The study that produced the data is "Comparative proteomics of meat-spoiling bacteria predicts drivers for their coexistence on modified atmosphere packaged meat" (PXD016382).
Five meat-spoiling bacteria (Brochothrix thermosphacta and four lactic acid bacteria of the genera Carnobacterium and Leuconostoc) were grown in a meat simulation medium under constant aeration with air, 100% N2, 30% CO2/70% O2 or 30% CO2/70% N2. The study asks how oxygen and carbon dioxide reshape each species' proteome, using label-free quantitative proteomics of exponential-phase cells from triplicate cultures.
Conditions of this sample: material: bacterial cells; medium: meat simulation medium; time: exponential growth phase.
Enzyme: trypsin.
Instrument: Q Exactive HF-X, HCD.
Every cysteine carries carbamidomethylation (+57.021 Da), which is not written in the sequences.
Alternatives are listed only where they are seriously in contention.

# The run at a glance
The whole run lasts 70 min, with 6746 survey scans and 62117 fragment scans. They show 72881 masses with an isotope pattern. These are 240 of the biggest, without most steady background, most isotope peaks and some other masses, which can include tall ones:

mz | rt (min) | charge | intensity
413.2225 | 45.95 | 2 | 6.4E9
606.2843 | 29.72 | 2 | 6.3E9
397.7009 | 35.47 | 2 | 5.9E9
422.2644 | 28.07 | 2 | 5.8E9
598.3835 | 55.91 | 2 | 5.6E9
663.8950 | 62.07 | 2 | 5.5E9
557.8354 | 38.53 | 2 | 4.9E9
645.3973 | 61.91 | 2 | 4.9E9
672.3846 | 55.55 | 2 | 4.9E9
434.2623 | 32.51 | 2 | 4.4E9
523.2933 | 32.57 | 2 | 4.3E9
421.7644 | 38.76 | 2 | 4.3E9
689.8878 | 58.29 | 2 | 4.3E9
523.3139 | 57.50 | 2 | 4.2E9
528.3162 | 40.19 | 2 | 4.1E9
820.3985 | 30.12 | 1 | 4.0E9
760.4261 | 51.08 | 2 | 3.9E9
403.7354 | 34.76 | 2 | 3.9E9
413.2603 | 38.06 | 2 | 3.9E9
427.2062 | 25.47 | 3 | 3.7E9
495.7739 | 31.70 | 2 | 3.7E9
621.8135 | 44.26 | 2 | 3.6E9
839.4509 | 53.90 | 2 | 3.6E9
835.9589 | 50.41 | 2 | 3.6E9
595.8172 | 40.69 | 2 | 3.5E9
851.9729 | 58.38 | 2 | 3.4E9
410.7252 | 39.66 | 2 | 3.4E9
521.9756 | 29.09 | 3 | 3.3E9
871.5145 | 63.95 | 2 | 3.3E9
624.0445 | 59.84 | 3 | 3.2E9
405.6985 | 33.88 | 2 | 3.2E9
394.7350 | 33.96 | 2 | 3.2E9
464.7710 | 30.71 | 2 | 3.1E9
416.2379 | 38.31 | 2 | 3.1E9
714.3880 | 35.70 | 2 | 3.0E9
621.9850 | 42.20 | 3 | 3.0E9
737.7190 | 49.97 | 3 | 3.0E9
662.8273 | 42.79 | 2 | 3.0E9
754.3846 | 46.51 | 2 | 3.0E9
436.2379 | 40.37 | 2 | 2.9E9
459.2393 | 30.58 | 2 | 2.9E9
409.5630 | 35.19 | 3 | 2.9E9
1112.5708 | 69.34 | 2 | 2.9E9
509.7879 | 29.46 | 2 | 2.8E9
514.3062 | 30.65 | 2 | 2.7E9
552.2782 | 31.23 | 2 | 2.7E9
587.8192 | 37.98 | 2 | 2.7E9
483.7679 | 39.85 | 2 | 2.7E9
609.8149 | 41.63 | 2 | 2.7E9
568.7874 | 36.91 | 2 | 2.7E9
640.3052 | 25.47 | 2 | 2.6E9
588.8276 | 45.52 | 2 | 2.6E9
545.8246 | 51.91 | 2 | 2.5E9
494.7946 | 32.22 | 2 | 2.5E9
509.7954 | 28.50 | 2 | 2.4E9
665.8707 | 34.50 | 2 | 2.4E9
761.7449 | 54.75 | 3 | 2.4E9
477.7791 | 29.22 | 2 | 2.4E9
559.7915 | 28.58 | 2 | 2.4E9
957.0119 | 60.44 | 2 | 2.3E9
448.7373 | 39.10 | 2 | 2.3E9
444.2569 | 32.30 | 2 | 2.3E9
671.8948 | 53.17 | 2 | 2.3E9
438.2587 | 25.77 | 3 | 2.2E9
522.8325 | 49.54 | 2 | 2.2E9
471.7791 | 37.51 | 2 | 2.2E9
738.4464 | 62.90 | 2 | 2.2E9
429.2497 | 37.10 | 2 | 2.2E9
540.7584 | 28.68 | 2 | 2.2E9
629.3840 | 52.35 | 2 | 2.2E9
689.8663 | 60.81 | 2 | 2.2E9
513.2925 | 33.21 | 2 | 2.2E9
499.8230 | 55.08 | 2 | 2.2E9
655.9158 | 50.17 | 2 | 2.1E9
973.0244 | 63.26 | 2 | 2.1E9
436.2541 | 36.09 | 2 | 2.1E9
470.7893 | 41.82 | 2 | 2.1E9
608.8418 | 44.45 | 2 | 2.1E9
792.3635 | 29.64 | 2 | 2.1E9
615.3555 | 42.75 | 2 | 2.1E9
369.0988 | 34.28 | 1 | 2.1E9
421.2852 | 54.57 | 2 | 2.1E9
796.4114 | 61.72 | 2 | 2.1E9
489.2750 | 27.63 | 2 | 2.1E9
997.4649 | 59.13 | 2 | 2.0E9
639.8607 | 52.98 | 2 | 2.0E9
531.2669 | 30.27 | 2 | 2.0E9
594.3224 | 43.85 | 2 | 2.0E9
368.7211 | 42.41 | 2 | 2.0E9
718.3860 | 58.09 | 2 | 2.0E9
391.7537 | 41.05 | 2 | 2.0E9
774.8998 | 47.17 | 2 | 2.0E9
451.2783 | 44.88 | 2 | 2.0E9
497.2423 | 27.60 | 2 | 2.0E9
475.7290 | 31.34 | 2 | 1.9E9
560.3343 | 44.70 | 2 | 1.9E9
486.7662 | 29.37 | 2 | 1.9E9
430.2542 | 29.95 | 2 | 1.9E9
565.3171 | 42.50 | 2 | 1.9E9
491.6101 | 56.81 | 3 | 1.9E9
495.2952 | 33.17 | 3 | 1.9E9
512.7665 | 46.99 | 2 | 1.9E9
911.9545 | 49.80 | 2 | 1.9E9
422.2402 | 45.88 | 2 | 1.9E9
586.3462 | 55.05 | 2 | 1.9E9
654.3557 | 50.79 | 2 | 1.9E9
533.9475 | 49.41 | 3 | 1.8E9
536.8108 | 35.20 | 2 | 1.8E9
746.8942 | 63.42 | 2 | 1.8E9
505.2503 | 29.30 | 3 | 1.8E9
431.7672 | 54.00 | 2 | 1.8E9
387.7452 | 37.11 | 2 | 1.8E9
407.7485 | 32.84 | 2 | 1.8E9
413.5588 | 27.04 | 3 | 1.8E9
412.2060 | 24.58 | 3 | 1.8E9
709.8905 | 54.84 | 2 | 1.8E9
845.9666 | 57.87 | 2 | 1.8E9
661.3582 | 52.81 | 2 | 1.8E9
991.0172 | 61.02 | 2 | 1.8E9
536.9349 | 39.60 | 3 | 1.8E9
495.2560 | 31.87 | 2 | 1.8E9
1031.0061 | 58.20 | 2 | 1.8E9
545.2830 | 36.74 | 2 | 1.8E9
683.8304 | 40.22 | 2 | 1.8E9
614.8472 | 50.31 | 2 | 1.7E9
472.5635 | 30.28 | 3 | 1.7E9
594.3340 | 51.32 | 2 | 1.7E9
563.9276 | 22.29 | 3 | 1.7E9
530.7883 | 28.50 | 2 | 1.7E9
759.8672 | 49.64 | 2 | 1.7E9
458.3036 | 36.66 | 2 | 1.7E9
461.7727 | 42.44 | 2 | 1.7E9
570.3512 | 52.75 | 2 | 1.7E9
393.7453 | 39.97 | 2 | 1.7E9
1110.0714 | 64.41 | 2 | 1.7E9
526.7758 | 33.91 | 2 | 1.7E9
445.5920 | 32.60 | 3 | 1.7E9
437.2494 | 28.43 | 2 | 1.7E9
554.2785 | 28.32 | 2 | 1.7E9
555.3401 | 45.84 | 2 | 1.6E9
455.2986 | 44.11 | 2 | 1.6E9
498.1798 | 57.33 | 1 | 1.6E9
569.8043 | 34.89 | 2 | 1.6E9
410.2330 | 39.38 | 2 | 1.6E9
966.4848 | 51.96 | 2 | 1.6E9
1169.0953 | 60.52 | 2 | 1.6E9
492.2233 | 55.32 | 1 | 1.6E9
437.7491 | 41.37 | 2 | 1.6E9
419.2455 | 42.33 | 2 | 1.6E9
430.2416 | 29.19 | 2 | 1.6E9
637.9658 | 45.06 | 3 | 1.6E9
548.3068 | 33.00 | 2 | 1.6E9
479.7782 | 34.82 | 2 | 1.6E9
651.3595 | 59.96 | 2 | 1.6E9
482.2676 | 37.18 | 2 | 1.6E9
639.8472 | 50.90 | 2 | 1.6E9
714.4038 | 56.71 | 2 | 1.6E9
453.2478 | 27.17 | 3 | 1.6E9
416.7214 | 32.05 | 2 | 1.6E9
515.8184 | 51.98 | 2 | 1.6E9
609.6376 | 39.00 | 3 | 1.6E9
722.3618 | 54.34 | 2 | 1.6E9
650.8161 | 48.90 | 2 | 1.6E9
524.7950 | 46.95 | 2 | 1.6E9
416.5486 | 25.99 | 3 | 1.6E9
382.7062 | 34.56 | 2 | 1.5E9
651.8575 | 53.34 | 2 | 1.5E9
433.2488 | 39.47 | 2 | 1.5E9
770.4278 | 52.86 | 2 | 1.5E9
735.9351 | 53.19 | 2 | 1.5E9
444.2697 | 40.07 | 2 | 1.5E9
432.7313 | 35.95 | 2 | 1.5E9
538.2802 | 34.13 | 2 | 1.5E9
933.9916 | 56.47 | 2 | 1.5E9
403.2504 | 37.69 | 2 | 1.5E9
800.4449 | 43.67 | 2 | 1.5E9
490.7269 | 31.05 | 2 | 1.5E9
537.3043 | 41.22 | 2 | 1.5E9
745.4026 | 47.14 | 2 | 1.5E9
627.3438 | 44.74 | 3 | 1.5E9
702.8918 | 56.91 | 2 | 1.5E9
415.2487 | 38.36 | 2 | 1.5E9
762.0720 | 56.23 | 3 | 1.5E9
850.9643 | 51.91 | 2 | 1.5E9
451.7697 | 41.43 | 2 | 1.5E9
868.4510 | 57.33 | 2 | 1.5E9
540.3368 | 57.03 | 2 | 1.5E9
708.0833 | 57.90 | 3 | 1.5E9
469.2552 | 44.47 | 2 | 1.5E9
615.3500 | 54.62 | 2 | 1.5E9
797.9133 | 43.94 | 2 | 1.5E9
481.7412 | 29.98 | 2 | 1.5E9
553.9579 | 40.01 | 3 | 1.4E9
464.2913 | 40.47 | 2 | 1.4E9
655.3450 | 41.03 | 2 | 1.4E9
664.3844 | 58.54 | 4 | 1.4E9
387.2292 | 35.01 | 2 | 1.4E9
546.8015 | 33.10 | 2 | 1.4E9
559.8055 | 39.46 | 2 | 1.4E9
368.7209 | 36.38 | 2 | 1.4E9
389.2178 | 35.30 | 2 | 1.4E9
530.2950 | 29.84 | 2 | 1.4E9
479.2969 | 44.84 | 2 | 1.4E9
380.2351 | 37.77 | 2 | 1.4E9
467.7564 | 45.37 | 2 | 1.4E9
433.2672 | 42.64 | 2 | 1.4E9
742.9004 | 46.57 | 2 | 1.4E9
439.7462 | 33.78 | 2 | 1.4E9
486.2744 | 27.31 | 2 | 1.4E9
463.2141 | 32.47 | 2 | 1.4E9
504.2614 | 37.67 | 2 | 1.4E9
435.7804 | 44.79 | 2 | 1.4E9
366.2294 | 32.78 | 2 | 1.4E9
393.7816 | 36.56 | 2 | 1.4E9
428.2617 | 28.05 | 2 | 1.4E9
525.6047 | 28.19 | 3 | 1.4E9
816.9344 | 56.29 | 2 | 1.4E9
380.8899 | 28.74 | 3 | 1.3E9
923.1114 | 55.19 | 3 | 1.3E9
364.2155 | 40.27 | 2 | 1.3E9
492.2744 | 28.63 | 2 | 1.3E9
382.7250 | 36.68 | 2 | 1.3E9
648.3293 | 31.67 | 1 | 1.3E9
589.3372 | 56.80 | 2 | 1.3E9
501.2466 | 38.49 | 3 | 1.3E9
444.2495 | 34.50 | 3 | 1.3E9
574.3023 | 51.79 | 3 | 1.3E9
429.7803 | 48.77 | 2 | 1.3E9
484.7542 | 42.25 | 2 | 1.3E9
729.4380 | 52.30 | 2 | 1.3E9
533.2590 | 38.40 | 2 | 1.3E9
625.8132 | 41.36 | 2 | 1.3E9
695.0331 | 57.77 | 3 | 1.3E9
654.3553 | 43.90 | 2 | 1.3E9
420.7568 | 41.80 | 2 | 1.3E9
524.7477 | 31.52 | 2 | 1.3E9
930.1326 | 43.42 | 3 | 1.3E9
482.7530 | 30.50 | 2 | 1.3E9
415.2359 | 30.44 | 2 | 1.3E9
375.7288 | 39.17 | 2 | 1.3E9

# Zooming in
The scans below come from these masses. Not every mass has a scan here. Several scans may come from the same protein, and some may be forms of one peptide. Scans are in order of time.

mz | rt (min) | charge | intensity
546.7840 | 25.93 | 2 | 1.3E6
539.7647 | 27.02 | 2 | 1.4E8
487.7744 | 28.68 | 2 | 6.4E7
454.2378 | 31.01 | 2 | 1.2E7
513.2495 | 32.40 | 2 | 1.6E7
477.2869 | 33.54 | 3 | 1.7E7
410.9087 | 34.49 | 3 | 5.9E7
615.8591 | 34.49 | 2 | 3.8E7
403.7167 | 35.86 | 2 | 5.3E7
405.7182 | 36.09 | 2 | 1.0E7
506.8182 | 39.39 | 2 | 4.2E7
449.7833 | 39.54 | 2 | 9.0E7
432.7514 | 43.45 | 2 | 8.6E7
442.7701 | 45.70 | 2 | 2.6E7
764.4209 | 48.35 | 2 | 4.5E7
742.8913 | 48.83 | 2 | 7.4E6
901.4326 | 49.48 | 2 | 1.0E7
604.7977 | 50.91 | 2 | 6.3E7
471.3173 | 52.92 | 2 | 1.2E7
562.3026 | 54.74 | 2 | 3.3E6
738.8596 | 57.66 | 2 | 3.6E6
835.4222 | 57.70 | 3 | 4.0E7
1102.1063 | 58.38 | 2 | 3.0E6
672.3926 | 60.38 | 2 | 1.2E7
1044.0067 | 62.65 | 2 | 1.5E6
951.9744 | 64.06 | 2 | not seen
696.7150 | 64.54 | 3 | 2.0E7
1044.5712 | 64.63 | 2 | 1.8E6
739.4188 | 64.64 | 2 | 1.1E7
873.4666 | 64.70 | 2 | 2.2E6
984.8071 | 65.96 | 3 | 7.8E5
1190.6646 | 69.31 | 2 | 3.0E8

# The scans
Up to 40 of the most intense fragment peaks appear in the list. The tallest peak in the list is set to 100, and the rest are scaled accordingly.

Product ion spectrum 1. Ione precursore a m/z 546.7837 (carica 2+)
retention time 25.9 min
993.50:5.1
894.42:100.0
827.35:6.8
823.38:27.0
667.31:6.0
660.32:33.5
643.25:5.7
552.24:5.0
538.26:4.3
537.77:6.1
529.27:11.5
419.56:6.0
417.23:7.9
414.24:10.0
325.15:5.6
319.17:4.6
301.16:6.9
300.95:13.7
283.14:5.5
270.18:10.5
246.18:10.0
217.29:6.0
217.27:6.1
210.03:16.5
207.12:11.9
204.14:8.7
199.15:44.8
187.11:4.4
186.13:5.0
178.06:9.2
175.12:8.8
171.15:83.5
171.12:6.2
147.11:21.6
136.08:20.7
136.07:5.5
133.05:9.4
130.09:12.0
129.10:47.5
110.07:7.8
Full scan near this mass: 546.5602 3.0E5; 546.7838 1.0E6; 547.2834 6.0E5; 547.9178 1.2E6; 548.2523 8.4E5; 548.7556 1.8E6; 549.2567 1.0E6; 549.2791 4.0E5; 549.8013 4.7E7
Interpretation: VVAYNENQR 85%
Labelled peaks:
m/z 175.12: y(1) +R
m/z 417.23: y(3) +NQ
m/z 660.32: y(5) +NE
m/z 823.38: y(6) +Y
m/z 894.42: y(7) +A
m/z 993.50: y(8) +V
m/z 199.15: b(2) +VV
m/z 270.18: b(3) +A
m/z 171.15: a(2)
m/z 537.77: precursor-H2O^2
m/z 171.12: internal-VA
m/z 136.08: imm Y

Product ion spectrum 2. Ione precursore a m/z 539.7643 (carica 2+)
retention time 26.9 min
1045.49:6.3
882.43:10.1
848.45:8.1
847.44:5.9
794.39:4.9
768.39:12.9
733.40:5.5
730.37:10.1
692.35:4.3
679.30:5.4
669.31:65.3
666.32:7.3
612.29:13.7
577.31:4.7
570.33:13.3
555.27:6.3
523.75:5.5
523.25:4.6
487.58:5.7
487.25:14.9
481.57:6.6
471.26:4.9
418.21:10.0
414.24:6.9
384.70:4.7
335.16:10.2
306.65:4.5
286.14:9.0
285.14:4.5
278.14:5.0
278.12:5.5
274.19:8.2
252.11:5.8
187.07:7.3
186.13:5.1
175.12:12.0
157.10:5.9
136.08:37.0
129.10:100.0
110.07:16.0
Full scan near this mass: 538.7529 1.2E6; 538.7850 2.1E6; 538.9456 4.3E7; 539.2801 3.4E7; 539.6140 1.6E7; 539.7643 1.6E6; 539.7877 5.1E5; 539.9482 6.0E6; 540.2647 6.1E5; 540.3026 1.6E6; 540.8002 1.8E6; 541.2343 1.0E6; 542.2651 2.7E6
Interpretation: HFYQNDVR 90%
Labelled peaks:
m/z 175.12: y(1) +R
m/z 274.19: y(2) +V
m/z 794.39: y(6)
m/z 285.14: b(2) +HF
m/z 110.07: imm H
m/z 136.08: imm Y

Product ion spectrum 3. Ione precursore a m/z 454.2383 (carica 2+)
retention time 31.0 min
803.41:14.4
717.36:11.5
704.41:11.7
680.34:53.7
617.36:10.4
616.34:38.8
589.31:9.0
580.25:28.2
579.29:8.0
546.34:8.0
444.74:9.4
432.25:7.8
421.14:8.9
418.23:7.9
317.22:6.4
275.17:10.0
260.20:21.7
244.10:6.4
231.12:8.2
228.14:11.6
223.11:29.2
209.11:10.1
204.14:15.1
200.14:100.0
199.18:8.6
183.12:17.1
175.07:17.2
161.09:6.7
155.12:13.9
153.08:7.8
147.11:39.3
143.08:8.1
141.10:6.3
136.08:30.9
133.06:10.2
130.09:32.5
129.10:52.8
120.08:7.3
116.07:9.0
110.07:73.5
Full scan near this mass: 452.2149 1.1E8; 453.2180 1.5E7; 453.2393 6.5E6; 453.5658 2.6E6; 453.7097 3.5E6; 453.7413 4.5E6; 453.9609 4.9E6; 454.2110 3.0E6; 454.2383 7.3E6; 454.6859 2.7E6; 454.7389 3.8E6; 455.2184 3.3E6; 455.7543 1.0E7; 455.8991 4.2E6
Interpretation: NITM(ox)GDLK 95%
Labelled peaks:
m/z 147.11: y(1) +K
m/z 260.20: y(2) +L
m/z 432.25: y(4) +GD
m/z 579.29: y(5) +M(ox)
m/z 680.34: y(6) +T
m/z 228.14: b(2) +NI
m/z 129.10: y(1)-H2O
m/z 130.09: y(1)-NH3
m/z 616.34: y(6)-CH4SO
m/z 200.14: a(2)
m/z 421.14: internal-TM(ox)GD

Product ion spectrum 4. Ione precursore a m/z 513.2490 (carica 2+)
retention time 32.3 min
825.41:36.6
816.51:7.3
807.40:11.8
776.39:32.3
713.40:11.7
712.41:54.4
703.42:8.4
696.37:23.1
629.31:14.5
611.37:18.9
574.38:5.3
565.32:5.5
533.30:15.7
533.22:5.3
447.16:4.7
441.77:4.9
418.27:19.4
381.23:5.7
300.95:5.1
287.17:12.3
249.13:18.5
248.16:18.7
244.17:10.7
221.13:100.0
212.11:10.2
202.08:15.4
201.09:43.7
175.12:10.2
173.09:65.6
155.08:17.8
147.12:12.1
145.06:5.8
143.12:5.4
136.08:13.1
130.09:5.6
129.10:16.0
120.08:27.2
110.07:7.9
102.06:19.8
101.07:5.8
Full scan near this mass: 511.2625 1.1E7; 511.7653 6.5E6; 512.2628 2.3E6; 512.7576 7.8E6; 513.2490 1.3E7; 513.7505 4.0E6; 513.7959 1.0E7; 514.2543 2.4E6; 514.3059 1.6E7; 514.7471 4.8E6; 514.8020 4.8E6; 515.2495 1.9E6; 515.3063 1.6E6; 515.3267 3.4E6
Interpretation: AEEYDGLTK 99%
Labelled peaks:
m/z 147.12: y(1) +K
m/z 248.16: y(2) +T
m/z 418.27: y(4) +GL
m/z 533.30: y(5) +D
m/z 696.37: y(6) +Y
m/z 825.41: y(7) +E
m/z 201.09: b(2) +AE
m/z 129.10: y(1)-H2O
m/z 130.09: y(1)-NH3
m/z 807.40: y(7)-H2O
m/z 173.09: a(2)
m/z 102.06: imm E
m/z 136.08: imm Y

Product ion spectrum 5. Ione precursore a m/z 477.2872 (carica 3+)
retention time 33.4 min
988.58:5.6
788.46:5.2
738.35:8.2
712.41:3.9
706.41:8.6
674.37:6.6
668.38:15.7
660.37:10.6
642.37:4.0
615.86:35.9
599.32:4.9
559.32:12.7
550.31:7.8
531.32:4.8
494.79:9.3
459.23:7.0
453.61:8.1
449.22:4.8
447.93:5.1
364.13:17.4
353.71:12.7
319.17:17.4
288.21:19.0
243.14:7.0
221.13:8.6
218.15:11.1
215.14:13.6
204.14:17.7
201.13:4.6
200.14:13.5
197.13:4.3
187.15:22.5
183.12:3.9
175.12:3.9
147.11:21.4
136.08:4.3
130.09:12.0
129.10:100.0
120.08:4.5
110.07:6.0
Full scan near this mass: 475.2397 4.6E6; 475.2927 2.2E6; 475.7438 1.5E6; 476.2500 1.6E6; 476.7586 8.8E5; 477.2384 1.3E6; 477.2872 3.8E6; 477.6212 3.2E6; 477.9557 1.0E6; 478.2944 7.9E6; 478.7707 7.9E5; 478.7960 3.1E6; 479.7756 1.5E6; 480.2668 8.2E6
Interpretation: AKIESLKEEALAK 99%
Labelled peaks:
m/z 147.11: y(1) +K
m/z 218.15: y(2) +A
m/z 531.32: y(5) +EAL
m/z 660.37: y(6) +E
m/z 788.46: y(7) +K
m/z 988.58: y(9) +SL
m/z 494.79: y(9)^2
m/z 559.32: y(10)^2 +E
m/z 615.86: y(11)^2 +I
m/z 453.61: y(12)^3 +K
m/z 200.14: b(2) +AK
m/z 550.31: b(10)^2
m/z 642.37: b(12)^2 +LA
m/z 129.10: y(1)-H2O
m/z 130.09: y(1)-NH3
m/z 201.13: y(2)-NH3
m/z 183.12: b(2)-NH3

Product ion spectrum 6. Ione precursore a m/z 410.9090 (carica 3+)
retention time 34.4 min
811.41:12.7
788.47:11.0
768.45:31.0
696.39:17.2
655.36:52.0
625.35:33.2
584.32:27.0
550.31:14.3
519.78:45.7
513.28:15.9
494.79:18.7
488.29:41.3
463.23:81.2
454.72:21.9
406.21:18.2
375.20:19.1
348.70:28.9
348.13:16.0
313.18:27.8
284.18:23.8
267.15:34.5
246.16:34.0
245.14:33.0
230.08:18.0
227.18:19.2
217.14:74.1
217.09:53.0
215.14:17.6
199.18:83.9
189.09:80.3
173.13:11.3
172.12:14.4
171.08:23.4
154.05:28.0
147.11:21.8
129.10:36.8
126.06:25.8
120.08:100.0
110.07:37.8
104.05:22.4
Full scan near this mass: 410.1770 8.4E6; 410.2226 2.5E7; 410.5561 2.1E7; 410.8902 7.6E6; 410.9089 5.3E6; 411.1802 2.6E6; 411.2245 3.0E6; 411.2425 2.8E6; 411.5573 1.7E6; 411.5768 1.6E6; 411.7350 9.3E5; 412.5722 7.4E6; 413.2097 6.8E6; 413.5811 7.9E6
Against scan 5, the neutral mass is about 199.13 Da lighter. Shared peaks include that scan's y(1), y(7) and y(9)^2.
Interpretation: IESLKEEALAK 90%
Labelled peaks:
m/z 147.11: y(1) +K
m/z 788.47: y(7)
m/z 494.79: y(9)^2 +SL
m/z 550.31: y(10)-H2O^2
m/z 811.41: b(7)-H2O
m/z 406.21: b(7)-H2O^2
m/z 215.14: a(2)

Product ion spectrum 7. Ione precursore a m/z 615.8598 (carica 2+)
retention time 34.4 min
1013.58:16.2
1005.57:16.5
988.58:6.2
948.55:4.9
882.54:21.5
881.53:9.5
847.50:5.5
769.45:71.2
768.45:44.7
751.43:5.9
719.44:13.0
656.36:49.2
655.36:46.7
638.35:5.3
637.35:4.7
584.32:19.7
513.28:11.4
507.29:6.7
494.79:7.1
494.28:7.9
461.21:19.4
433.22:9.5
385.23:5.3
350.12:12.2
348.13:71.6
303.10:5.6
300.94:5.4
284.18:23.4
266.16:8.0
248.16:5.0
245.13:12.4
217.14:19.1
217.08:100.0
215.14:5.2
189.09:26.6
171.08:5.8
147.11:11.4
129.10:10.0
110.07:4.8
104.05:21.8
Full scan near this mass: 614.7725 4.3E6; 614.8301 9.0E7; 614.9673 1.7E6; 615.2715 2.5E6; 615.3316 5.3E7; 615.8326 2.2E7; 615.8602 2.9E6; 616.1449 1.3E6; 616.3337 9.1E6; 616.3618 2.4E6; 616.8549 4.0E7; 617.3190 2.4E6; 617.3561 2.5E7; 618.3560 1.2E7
Against scan 5, this peptide measures about 199.13 Da lighter. Shared peaks include that scan's y(1), y(9) and y(9)^2.
Interpretation: IESLKEEALAK 90%
Labelled peaks:
m/z 147.11: y(1) +K
m/z 266.16: y(5)^2
m/z 988.58: y(9)
m/z 494.79: y(9)^2
m/z 129.10: y(1)-H2O
m/z 215.14: a(2)

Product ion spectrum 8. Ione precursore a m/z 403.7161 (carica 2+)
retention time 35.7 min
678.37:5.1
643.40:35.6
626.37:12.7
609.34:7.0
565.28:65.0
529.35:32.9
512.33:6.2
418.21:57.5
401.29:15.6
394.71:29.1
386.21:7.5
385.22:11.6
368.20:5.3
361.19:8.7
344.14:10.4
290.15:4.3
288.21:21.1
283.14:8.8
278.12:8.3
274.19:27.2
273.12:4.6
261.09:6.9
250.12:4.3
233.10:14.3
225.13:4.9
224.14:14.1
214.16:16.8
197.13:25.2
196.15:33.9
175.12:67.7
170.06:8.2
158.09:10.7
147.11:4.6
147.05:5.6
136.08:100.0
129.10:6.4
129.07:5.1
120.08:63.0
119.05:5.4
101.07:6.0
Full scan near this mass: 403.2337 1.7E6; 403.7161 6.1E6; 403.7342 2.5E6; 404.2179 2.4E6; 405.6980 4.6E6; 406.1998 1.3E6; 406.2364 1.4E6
Interpretation: QLFGADR 99%
Labelled peaks:
m/z 175.12: y(1) +R
m/z 290.15: y(2) +D
m/z 361.19: y(3) +A
m/z 418.21: y(4) +G
m/z 565.28: y(5) +F
m/z 283.14: y(5)^2
m/z 678.37: y(6) +L
m/z 158.09: y(1)-NH3
m/z 273.12: y(2)-NH3
m/z 224.14: b(2)-H2O
m/z 225.13: b(2)-NH3
m/z 101.07: a(1)
m/z 214.16: a(2)
m/z 394.71: precursor-H2O^2
m/z 129.07: internal-GA
m/z 120.08: imm F

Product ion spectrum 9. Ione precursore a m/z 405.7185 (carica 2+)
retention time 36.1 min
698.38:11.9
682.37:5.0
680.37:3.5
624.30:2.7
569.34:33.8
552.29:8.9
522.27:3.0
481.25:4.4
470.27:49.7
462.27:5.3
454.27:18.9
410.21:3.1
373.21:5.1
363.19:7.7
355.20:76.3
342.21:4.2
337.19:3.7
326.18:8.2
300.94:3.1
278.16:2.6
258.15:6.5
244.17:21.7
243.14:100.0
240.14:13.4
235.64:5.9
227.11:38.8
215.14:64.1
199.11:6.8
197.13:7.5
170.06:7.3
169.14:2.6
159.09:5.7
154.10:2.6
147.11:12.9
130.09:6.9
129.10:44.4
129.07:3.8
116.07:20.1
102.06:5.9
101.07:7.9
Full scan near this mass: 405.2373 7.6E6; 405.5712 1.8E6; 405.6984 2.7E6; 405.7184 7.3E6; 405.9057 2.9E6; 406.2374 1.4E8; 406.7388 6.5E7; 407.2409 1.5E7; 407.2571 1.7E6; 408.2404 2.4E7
Interpretation: GAGTFVMK 90%
Labelled peaks:
m/z 147.11: y(1) +K
m/z 278.16: y(2) +M
m/z 682.37: y(6)
m/z 129.07: b(2) +GA
m/z 130.09: y(1)-NH3
m/z 101.07: a(2)

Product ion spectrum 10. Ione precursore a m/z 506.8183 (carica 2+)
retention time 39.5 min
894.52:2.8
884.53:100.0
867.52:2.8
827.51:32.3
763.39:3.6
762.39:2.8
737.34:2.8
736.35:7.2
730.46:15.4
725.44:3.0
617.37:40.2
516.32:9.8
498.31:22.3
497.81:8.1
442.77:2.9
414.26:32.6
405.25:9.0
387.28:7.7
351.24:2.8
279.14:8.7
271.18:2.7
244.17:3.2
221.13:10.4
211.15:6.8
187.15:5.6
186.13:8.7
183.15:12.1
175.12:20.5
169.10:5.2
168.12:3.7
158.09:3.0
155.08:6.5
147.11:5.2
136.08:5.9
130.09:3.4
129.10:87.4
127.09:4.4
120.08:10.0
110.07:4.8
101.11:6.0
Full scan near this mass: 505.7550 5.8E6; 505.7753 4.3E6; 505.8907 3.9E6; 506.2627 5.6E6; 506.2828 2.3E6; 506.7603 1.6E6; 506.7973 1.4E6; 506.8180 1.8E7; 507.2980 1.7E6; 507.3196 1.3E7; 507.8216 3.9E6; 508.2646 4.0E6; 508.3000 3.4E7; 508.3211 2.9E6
Interpretation: KGPLTEVLR 99%
Labelled peaks:
m/z 175.12: y(1) +R
m/z 387.28: y(3) +VL
m/z 516.32: y(4) +E
m/z 617.37: y(5) +T
m/z 730.46: y(6) +L
m/z 827.51: y(7) +P
m/z 414.26: y(7)^2
m/z 884.53: y(8) +G
m/z 442.77: y(8)^2
m/z 186.13: b(2) +KG
m/z 158.09: y(1)-NH3
m/z 271.18: y(2)-NH3
m/z 405.25: y(7)-H2O^2
m/z 168.12: b(2)-H2O
m/z 169.10: b(2)-NH3
m/z 101.11: a(1)
m/z 497.81: precursor-H2O^2
m/z 498.31: precursor-NH3^2
m/z 127.09: internal-GP-CO
m/z 155.08: internal-GP
m/z 183.15: internal-PL-CO
m/z 211.15: internal-PL

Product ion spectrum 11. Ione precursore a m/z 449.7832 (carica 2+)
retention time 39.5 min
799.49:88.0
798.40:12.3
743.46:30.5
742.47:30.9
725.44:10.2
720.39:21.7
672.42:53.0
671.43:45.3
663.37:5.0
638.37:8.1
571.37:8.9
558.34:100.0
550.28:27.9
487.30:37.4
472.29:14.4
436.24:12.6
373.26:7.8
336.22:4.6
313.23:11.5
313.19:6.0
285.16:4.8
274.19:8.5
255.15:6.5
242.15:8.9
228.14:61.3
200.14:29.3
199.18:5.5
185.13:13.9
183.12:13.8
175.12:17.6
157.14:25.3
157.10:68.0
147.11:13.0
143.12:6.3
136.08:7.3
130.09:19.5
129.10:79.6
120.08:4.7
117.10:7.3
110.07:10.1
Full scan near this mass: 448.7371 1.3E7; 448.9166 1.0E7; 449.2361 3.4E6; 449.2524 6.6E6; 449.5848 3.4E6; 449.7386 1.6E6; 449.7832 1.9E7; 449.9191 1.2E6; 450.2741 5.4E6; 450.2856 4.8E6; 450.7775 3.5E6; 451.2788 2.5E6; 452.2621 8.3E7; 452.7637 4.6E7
Interpretation: VGALANVVR 99%
Labelled peaks:
m/z 175.12: y(1) +R
m/z 274.19: y(2) +V
m/z 373.26: y(3) +V
m/z 487.30: y(4) +N
m/z 558.34: y(5) +A
m/z 671.43: y(6) +L
m/z 336.22: y(6)^2
m/z 742.47: y(7) +A
m/z 799.49: y(8) +G
m/z 157.10: b(2) +VG
m/z 228.14: b(3) +A
m/z 725.44: y(7)-NH3
m/z 129.10: a(2)
m/z 200.14: a(3)
m/z 157.14: internal-AL-CO
m/z 185.13: internal-AL
m/z 242.15: internal-GAL
m/z 285.16: internal-ANV
m/z 313.19: internal-NVV

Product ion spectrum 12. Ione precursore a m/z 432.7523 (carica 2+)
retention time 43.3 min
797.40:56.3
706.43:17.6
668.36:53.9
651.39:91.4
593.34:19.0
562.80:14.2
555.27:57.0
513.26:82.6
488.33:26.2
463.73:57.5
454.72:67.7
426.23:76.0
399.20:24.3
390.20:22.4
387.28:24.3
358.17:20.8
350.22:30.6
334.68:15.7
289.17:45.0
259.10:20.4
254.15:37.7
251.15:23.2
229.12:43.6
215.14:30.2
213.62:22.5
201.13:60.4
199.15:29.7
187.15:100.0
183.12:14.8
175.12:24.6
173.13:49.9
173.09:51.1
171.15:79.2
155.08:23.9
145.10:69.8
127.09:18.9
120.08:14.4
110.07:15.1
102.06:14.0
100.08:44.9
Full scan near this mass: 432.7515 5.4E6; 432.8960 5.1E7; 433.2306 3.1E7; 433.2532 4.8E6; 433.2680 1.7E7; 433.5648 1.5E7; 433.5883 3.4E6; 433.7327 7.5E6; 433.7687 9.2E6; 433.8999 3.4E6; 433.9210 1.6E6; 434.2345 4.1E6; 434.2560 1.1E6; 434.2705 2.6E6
Interpretation: GTLEVFAK 45%
Labelled peaks:
m/z 593.34: y(5)
m/z 706.43: y(6) +L
m/z 201.13: y(2)-NH3
m/z 254.15: b(3)-H2O
m/z 120.08: imm F

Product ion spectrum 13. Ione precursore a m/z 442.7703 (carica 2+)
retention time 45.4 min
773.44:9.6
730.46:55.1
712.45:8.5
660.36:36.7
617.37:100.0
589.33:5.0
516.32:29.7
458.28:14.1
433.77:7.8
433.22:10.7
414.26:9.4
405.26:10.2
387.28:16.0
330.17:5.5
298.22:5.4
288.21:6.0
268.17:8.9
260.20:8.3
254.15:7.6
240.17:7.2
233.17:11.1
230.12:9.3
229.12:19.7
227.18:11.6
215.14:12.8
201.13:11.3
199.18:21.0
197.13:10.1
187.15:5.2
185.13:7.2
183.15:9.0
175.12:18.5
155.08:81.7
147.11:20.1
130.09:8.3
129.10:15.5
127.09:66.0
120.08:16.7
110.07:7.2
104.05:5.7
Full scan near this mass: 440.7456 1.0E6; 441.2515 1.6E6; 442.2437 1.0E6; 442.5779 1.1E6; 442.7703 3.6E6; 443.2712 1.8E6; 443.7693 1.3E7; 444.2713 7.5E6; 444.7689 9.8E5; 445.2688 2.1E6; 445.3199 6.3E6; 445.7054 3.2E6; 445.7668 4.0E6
Against scan 10, the neutral mass is about 128.10 Da lighter. Recurring here: scan 10's y(1), y(3), y(4), y(5), y(6) and y(7)^2.
Interpretation: GPLTEVLR 99%
Labelled peaks:
m/z 175.12: y(1) +R
m/z 288.21: y(2) +L
m/z 387.28: y(3) +V
m/z 516.32: y(4) +E
m/z 617.37: y(5) +T
m/z 730.46: y(6) +L
m/z 414.26: y(7)^2 +P
m/z 155.08: b(2) +GP
m/z 268.17: b(3) +L
m/z 712.45: y(6)-H2O
m/z 405.26: y(7)-H2O^2
m/z 127.09: a(2)
m/z 240.17: a(3)
m/z 433.77: precursor-H2O^2
m/z 187.15: internal-LT-CO
m/z 197.13: internal-LT-H2O
m/z 201.13: internal-EV-CO
m/z 215.14: internal-LT
m/z 229.12: internal-EV
m/z 330.17: internal-TEV
Probable co-eluting peptide: ILAMPSVR (2+), giving b(2) 227.18, b(3) 298.22, y(4) 458.28, y(6) 660.36, y(7) 773.44

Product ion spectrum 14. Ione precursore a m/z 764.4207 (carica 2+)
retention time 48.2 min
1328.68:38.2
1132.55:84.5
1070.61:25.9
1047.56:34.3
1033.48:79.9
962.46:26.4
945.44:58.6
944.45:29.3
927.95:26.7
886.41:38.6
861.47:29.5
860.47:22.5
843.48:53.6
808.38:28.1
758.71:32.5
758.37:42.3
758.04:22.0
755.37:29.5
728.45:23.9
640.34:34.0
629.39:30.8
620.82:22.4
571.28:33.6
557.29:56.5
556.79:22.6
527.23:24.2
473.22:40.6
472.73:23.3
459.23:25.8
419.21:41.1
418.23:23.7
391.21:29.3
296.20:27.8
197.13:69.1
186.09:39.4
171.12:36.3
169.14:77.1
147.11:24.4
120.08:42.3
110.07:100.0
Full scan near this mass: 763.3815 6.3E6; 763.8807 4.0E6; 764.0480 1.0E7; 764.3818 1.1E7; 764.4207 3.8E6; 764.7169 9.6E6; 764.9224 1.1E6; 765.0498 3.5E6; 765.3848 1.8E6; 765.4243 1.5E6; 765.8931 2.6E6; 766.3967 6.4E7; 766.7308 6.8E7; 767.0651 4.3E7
Interpretation: VAASENLDVLNQVR 90%
Labelled peaks:
m/z 728.45: y(6)
m/z 843.48: y(7) +D
m/z 1070.61: y(9) +NL
m/z 171.12: b(2) +VA

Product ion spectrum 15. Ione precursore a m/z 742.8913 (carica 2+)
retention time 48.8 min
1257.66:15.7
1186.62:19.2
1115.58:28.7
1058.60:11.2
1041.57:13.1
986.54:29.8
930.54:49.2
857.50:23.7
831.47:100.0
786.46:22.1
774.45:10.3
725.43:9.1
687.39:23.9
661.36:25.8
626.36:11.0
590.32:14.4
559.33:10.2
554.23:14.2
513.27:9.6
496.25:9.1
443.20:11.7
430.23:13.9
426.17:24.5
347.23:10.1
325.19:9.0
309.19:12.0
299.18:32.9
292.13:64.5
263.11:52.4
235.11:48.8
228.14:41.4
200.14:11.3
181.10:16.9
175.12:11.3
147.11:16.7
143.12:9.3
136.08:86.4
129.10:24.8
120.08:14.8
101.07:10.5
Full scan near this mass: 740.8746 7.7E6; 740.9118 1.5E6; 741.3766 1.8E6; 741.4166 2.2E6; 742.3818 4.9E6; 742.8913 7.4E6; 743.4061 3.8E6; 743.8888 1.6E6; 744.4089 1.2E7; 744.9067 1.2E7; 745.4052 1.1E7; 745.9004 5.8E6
Interpretation: DFYQVGLANETVK picked at isotope +1 99%
Labelled peaks:
m/z 147.11: y(1) +K
m/z 347.23: y(3) +TV
m/z 590.32: y(5) +NE
m/z 661.36: y(6) +A
m/z 774.45: y(7) +L
m/z 831.47: y(8) +G
m/z 930.54: y(9) +V
m/z 1058.60: y(10) +Q
m/z 263.11: b(2) +DF
m/z 426.17: b(3) +Y
m/z 554.23: b(4) +Q
m/z 129.10: y(1)-H2O
m/z 1041.57: y(10)-NH3
m/z 235.11: a(2)
m/z 200.14: internal-QV-CO
m/z 228.14: internal-QV
m/z 292.13: internal-YQ
m/z 299.18: internal-LAN
m/z 101.07: imm Q
m/z 120.08: imm F
m/z 136.08: imm Y

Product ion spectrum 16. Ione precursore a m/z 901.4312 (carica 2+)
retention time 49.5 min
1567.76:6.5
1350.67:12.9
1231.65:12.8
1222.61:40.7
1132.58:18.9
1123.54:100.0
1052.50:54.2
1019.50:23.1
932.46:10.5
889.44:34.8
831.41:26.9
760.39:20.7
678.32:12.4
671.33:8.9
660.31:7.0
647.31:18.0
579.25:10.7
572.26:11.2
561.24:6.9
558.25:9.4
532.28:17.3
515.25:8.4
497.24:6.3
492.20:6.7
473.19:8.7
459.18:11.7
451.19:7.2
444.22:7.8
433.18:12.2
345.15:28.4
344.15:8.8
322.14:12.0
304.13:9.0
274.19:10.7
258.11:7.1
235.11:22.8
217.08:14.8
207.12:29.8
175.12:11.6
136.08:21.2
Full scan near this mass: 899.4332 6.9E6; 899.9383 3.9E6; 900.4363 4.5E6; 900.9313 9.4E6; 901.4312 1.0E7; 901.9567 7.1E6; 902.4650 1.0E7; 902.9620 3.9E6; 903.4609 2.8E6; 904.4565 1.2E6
Interpretation: unidentified

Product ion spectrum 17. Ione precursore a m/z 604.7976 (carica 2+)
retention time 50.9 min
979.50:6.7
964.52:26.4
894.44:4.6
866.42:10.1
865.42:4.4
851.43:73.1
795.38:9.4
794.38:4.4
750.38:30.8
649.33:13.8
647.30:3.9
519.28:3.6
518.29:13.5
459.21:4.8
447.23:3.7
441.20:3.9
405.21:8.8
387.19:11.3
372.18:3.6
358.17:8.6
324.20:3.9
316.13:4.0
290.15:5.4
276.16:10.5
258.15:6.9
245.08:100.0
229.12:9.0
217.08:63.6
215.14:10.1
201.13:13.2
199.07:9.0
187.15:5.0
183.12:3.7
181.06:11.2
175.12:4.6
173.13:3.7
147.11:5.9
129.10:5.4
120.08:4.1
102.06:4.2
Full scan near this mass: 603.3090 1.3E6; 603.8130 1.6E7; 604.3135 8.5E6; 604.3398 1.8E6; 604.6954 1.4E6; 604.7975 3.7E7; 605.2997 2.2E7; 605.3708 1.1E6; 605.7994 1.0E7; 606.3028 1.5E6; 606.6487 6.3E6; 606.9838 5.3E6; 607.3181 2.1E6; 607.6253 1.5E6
Interpretation: DEITTMLEEK 99%
Labelled peaks:
m/z 147.11: y(1) +K
m/z 276.16: y(2) +E
m/z 405.21: y(3) +E
m/z 518.29: y(4) +L
m/z 649.33: y(5) +M
m/z 750.38: y(6) +T
m/z 851.43: y(7) +T
m/z 964.52: y(8) +I
m/z 245.08: b(2) +DE
m/z 358.17: b(3) +I
m/z 459.21: b(4) +T
m/z 129.10: y(1)-H2O
m/z 258.15: y(2)-H2O
m/z 387.19: y(3)-H2O
m/z 441.20: b(4)-H2O
m/z 217.08: a(2)
m/z 187.15: internal-IT-CO
m/z 215.14: internal-IT
m/z 372.18: internal-LEE
m/z 447.23: internal-ITTM
m/z 102.06: imm E

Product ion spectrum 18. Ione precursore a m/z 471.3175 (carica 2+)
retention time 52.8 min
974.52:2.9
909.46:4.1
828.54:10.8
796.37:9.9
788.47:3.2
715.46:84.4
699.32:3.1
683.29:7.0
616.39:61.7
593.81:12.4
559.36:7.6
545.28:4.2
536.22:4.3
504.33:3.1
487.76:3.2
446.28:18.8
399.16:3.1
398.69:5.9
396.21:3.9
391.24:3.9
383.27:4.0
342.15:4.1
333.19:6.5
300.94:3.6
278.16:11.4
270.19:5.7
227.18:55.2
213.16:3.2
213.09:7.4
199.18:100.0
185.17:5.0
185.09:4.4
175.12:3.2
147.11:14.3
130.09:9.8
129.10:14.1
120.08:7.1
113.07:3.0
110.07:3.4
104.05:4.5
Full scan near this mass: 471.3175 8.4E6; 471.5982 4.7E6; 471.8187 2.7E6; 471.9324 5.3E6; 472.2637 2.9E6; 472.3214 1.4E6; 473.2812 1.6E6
Interpretation: no reliable match

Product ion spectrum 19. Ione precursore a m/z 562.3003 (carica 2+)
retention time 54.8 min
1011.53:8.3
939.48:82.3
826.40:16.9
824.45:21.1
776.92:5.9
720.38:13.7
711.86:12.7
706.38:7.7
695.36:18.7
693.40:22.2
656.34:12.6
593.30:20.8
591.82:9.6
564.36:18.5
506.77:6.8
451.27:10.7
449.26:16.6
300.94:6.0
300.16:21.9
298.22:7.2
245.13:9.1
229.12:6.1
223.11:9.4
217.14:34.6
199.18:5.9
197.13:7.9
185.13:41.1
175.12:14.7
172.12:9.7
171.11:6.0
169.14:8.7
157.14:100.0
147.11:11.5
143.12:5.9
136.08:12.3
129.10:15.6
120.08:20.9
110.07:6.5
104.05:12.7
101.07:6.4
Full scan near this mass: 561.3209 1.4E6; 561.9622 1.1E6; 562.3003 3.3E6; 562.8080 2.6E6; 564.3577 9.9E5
Interpretation: unassigned

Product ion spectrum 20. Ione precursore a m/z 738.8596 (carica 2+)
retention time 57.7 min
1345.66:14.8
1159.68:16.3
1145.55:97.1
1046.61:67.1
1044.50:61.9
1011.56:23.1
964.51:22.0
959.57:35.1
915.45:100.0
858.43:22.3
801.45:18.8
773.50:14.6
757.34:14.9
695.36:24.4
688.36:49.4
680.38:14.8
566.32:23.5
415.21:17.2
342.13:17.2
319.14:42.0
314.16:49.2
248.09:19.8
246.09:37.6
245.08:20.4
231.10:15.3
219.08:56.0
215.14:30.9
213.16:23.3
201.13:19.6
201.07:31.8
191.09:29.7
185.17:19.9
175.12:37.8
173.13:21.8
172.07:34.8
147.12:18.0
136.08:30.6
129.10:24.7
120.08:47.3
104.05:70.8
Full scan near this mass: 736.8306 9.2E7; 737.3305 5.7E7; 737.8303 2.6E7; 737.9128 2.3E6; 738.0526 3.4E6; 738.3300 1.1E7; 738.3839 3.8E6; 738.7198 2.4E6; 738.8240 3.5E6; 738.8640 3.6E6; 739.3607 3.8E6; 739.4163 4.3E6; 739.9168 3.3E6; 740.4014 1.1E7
Interpretation: MSITEGYEFMLR 99%
Labelled peaks:
m/z 175.12: y(1) +R
m/z 566.32: y(4) +FML
m/z 695.36: y(5) +E
m/z 858.43: y(6) +Y
m/z 915.45: y(7) +G
m/z 1044.50: y(8) +E
m/z 1145.55: y(9) +T
m/z 1345.66: y(11) +SI
m/z 219.08: b(2) +MS
m/z 201.07: b(2)-H2O
m/z 314.16: b(3)-H2O
m/z 415.21: b(4)-H2O
m/z 191.09: a(2)
m/z 173.13: internal-SI-CO
m/z 201.13: internal-SI
m/z 215.14: internal-IT
m/z 231.10: internal-TE
m/z 104.05: imm M
m/z 120.08: imm F
m/z 136.08: imm Y

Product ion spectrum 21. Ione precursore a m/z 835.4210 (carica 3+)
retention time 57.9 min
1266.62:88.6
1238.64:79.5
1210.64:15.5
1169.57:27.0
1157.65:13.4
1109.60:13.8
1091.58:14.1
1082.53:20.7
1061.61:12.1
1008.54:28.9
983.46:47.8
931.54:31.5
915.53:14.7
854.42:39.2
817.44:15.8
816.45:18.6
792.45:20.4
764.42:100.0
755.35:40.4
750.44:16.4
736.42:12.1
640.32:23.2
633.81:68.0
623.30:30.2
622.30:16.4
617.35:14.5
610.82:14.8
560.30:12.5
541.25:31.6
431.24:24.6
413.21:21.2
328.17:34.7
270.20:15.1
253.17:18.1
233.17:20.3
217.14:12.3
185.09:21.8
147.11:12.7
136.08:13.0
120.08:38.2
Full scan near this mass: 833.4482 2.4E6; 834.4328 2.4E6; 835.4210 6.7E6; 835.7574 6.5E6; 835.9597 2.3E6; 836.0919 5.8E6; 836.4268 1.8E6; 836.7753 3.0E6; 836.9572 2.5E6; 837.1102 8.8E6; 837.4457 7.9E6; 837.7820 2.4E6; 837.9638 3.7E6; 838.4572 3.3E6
Interpretation: LRPSYFPFTEPSVEVDVSCFK 99%
Labelled peaks:
m/z 147.11: y(1) +K
m/z 541.25: y(4) +SCF
m/z 640.32: y(5) +V
m/z 755.35: y(6) +D
m/z 854.42: y(7) +V
m/z 983.46: y(8) +E
m/z 1082.53: y(9) +V
m/z 1169.57: y(10) +S
m/z 1266.62: y(11) +P
m/z 633.81: y(11)^2
m/z 270.20: b(2) +LR
m/z 617.35: b(5) +PSY
m/z 764.42: b(6) +F
m/z 431.24: b(7)^2 +P
m/z 1008.54: b(8) +F
m/z 1109.60: b(9) +T
m/z 1238.64: b(10) +E
m/z 623.30: y(5)-NH3
m/z 253.17: b(2)-NH3
m/z 1091.58: b(9)-H2O
m/z 610.82: b(10)-H2O^2
m/z 736.42: a(6)
m/z 1210.64: a(10)
m/z 185.09: internal-PS
m/z 413.21: internal-EPSV
m/z 120.08: imm F
m/z 136.08: imm Y

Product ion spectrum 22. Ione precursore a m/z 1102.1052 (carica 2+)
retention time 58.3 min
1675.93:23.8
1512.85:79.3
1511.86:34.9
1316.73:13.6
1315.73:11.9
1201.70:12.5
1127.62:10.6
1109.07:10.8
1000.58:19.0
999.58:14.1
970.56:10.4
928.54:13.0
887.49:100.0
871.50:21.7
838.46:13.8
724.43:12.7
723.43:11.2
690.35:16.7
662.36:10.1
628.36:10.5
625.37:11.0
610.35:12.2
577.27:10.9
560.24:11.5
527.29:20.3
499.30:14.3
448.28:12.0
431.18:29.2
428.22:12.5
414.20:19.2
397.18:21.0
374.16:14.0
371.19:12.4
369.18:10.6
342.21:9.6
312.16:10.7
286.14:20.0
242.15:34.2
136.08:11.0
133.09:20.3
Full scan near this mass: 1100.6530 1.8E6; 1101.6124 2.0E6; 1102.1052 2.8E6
Interpretation: IQEGVYPVDSLIPDQVTLSK picked at isotope +2 90%
Labelled peaks:
m/z 448.28: y(4)
m/z 887.49: y(8)
m/z 1000.58: y(9) +I
m/z 1315.73: y(12) +DSL
m/z 1511.86: y(14) +PV
m/z 242.15: b(2) +IQ
m/z 371.19: b(3) +E
m/z 428.22: b(4) +G
m/z 527.29: b(5) +V
m/z 690.35: b(6) +Y
m/z 499.30: a(5)
m/z 662.36: a(6)
m/z 286.14: internal-EGV
m/z 312.16: internal-PVD
m/z 414.20: internal-QEGV
m/z 625.37: internal-PVDSLI
m/z 136.08: imm Y
m/z 1316.73: y(12) M+1
m/z 1512.85: y(14) M+1

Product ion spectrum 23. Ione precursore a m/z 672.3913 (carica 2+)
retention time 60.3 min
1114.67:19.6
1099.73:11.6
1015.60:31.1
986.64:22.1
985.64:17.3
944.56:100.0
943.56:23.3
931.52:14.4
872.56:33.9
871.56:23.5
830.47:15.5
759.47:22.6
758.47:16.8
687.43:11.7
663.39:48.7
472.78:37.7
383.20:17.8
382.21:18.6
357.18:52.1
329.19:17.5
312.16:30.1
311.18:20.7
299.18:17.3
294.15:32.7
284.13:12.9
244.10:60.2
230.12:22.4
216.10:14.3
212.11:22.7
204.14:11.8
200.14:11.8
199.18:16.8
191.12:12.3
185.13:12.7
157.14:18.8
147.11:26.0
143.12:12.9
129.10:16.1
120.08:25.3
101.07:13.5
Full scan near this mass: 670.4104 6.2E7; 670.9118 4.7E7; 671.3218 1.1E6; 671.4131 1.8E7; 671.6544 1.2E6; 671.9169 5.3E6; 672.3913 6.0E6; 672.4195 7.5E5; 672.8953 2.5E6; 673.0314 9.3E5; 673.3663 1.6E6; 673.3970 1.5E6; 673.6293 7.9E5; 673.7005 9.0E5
Interpretation: QTVAPMLETLLK 90%
Labelled peaks:
m/z 147.11: y(1) +K
m/z 944.56: y(8)
m/z 472.78: y(8)^2
m/z 1015.60: y(9) +A
m/z 1114.67: y(10) +V
m/z 230.12: b(2) +QT
m/z 329.19: b(3) +V
m/z 129.10: y(1)-H2O
m/z 830.47: y(7)-NH3
m/z 212.11: b(2)-H2O
m/z 311.18: b(3)-H2O
m/z 312.16: b(3)-NH3
m/z 382.21: b(4)-H2O
m/z 383.20: b(4)-NH3
m/z 101.07: a(1)
m/z 663.39: precursor-H2O^2

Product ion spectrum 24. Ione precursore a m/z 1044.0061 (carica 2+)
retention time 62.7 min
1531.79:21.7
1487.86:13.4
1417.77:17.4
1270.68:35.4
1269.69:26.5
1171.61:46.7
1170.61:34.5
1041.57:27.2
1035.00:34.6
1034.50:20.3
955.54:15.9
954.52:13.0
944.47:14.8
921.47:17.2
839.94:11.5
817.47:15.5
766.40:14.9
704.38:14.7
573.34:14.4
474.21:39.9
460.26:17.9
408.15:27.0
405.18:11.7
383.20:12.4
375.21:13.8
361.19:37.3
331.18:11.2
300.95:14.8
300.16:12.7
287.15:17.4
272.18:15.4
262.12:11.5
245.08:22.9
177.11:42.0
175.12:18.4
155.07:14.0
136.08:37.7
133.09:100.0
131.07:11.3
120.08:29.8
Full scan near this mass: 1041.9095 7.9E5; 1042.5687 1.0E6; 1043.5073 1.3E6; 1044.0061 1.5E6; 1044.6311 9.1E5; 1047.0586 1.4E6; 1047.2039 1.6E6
Interpretation: none found

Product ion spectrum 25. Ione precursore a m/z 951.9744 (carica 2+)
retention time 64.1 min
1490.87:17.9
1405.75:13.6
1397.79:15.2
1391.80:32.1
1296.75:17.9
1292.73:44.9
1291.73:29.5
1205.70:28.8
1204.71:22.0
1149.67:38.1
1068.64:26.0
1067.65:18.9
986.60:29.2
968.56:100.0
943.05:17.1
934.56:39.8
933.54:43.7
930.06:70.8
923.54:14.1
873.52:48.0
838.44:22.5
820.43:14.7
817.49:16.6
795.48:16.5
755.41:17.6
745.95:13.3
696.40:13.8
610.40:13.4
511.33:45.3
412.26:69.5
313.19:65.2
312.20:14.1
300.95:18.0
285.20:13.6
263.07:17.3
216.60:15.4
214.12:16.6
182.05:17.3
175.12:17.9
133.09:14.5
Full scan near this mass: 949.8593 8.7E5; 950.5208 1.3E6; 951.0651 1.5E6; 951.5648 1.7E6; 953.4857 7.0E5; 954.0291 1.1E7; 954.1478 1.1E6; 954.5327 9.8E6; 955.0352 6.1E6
Interpretation: DM(ox)QDTFYITEEILLR 90%
Labelled peaks:
m/z 175.12: y(1) +R
m/z 873.52: y(7)
m/z 986.60: y(8) +I
m/z 1149.67: y(9) +Y
m/z 1296.75: y(10) +F
m/z 1397.79: y(11) +T
m/z 263.07: b(2) +DM(ox)

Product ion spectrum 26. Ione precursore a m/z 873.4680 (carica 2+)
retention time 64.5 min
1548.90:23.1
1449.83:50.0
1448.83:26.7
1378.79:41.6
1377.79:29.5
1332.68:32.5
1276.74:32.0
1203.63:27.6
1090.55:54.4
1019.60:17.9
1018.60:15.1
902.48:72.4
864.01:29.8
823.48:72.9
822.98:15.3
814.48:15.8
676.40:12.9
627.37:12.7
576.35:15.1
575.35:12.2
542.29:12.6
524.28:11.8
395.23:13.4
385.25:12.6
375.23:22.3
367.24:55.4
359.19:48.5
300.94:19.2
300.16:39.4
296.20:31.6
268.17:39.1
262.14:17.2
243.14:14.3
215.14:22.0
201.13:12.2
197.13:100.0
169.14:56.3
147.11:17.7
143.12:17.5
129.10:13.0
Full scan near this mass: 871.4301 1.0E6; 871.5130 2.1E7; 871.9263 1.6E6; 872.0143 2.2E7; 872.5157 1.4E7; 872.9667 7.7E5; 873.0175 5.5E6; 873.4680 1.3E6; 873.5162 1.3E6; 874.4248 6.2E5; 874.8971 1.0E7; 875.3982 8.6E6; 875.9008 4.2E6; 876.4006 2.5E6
Interpretation: not identified

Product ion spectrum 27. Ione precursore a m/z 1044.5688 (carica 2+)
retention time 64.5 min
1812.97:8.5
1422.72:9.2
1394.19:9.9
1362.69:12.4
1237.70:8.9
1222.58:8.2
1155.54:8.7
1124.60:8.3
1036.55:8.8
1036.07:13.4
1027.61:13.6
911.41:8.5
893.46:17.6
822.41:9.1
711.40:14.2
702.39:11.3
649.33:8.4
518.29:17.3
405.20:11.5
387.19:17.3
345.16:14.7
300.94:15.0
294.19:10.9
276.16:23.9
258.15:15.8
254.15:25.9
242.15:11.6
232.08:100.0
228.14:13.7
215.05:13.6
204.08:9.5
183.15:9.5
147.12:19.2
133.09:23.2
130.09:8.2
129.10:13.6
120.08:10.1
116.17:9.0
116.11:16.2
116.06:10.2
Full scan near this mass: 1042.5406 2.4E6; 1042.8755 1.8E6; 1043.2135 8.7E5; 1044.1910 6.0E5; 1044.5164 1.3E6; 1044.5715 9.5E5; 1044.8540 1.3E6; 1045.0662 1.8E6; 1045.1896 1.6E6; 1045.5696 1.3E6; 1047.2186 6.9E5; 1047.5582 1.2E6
Against scan 17, this peptide measures about 879.54 Da heavier. Shared peaks include scan 17's y(1), y(2), y(3), y(4) and y(5). Moved by the same mass: scan 17's b(3) to 1237.70 (b(12) here).
Interpretation: VGALANVVRDEITTMLEEK 90%
Labelled peaks:
m/z 147.12: y(1) +K
m/z 276.16: y(2) +E
m/z 405.20: y(3) +E
m/z 518.29: y(4) +L
m/z 649.33: y(5) +M
m/z 228.14: b(3) +VGA
m/z 1237.70: b(12)
m/z 1812.97: b(17)
m/z 130.09: y(1)-NH3
m/z 258.15: y(2)-H2O
m/z 387.19: y(3)-H2O
m/z 711.40: b(14)-H2O^2
m/z 129.10: a(2)
m/z 242.15: internal-GAL

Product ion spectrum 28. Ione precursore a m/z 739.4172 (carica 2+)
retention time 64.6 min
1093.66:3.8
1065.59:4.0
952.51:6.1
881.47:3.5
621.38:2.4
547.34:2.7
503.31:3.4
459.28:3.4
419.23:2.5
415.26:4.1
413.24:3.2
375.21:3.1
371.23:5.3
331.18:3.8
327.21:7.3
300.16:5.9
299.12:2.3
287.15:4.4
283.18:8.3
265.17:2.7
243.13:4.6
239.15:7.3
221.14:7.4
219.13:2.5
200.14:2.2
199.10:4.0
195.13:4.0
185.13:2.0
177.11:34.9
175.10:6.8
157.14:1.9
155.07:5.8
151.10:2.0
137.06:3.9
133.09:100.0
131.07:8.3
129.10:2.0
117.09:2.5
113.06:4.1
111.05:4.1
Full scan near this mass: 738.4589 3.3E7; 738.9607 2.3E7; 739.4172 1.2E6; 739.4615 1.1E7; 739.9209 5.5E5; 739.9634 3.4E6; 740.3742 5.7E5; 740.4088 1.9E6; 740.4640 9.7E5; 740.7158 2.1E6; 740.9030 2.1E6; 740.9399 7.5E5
Interpretation: ALDILAMEGLIYR 90%
Labelled peaks:
m/z 621.38: y(5)
m/z 881.47: y(7) +ME
m/z 952.51: y(8) +A
m/z 1065.59: y(9) +L
m/z 185.13: b(2) +AL
m/z 300.16: b(3) +D
m/z 413.24: b(4) +I
m/z 547.34: y(4)-NH3
m/z 157.14: a(2)

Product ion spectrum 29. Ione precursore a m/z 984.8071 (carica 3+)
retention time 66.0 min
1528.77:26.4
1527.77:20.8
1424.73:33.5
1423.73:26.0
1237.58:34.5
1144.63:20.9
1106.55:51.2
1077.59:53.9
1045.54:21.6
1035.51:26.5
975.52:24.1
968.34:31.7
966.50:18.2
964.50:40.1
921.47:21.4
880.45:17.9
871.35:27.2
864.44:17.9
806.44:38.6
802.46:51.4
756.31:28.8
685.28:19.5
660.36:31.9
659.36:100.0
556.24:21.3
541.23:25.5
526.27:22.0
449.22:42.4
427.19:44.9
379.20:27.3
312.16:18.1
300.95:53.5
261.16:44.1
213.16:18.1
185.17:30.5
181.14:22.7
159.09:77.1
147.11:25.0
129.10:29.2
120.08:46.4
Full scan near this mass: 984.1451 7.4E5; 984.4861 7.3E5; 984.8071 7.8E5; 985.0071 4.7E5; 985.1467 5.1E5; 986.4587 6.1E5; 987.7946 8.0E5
Interpretation: no reliable match

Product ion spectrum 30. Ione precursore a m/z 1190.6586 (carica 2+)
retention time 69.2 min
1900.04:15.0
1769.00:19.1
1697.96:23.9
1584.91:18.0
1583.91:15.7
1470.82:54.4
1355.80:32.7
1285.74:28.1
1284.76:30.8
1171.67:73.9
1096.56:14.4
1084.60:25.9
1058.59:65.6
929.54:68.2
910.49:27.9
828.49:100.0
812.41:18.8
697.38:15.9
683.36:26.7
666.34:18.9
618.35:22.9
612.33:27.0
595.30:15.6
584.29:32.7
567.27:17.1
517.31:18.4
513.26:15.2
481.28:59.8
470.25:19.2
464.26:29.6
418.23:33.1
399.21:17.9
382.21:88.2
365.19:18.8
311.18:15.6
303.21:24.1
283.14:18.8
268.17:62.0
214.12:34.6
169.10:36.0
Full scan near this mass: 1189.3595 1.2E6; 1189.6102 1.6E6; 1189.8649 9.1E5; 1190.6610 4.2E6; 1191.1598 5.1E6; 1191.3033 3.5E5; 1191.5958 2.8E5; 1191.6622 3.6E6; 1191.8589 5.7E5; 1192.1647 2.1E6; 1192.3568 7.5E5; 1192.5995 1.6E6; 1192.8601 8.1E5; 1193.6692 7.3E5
Interpretation: VNPAVMANLDALLETPLTVDGVK 95%
Labelled peaks:
m/z 303.21: y(3) +GVK
m/z 418.23: y(4) +D
m/z 517.31: y(5) +V
m/z 618.35: y(6) +T
m/z 828.49: y(8) +PL
m/z 929.54: y(9) +T
m/z 1058.59: y(10) +E
m/z 1171.67: y(11) +L
m/z 1284.76: y(12) +L
m/z 1355.80: y(13) +A
m/z 1470.82: y(14) +D
m/z 1583.91: y(15) +L
m/z 1697.96: y(16) +N
m/z 1769.00: y(17) +A
m/z 1900.04: y(18) +M
m/z 214.12: b(2) +VN
m/z 311.18: b(3) +P
m/z 382.21: b(4) +A
m/z 481.28: b(5) +V
m/z 612.33: b(6) +M
m/z 683.36: b(7) +A
m/z 910.49: b(9) +NL
m/z 1096.56: b(11) +DA
m/z 365.19: b(4)-NH3
m/z 464.26: b(5)-NH3
m/z 595.30: b(6)-NH3
m/z 666.34: b(7)-NH3
m/z 169.10: internal-PA
m/z 268.17: internal-PAV
m/z 283.14: internal-NPA
m/z 399.21: internal-PAVM
m/z 470.25: internal-PAVMA
m/z 584.29: internal-PAVMAN
m/z 1584.91: y(15) M+1

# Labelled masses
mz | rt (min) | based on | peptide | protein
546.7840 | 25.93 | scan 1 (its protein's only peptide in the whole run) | VVAYNENQR | Beta-lactamase (A0A7Z8G5H7) (rests on one peptide)
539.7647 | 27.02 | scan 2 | HFYQNDVR | pheS
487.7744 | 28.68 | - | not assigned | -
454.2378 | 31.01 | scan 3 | NITM(ox)GDLK | pheS
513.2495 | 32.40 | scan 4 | AEEYDGLTK | GntR family transcriptional regulator (A0AAW8R8F4)
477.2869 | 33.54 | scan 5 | AKIESLKEEALAK | pheS
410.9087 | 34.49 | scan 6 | IESLKEEALAK | pheS
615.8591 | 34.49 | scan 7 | IESLKEEALAK | pheS
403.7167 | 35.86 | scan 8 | QLFGADR | pheS
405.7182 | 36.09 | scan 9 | GAGTFVMK | GntR family transcriptional regulator (A0AAW8R8F4)
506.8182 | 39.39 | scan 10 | KGPLTEVLR | pheS
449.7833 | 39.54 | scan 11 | VGALANVVR | pheS
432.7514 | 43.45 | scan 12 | GTLEVFAK (only a guess) | pheS, if the peptide is right
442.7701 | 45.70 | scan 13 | GPLTEVLR | pheS
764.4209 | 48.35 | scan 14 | VAASENLDVLNQVR | pheS
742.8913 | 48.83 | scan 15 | DFYQVGLANETVK picked at isotope +1 | lipL
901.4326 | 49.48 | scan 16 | not assigned | -
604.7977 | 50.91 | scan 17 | DEITTMLEEK | pheS
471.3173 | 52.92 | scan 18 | not assigned | -
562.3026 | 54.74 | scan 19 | not assigned | -
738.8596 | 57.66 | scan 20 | MSITEGYEFMLR | lipL
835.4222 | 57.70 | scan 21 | LRPSYFPFTEPSVEVDVSCFK | pheS
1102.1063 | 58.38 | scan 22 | IQEGVYPVDSLIPDQVTLSK picked at isotope +2 | GntR family transcriptional regulator (A0AAW8R8F4)
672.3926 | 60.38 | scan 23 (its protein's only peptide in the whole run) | QTVAPMLETLLK | VanZ family protein (A0AAW8RC56) (rests on one peptide)
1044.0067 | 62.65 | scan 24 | not assigned | -
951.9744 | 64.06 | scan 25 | DM(ox)QDTFYITEEILLR | pheS
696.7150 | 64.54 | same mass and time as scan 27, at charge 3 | VGALANVVRDEITTMLEEK | pheS
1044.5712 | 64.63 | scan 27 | VGALANVVRDEITTMLEEK | pheS
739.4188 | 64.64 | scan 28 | ALDILAMEGLIYR | GntR family transcriptional regulator (A0AAW8R8F4)
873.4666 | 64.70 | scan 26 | not assigned | -
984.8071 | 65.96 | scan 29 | not assigned | -
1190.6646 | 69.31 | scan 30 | VNPAVMANLDALLETPLTVDGVK | lipL

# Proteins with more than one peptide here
- Scans 2, 3, 5, 6, 7, 8, 10, 11, 13, 14, 17, 21, 25 and 27: 13 peptides of Phenylalanine--tRNA ligase alpha subunit (pheS, A0AAW8RBE6). These scans cover residues 5-31, 38-46, 59-77, 156-170, 224-231, 240-246, 250-270 and 332-339 of its 348 residues. Scan 12 may belong here too.
- Scans 4, 9, 22 and 28: 4 peptides of GntR family transcriptional regulator (MX635_02925, A0AAW8R8F4). These scans cover residues 15-34, 46-58, 61-68 and 79-87 of its 238 residues.
- Scans 15, 20 and 30: 3 peptides of Octanoyl-[GcvH]:protein N-octanoyltransferase (lipL, A0A2R7ZVJ7). These scans cover residues 116-127, 196-208 and 214-236 of its 288 residues.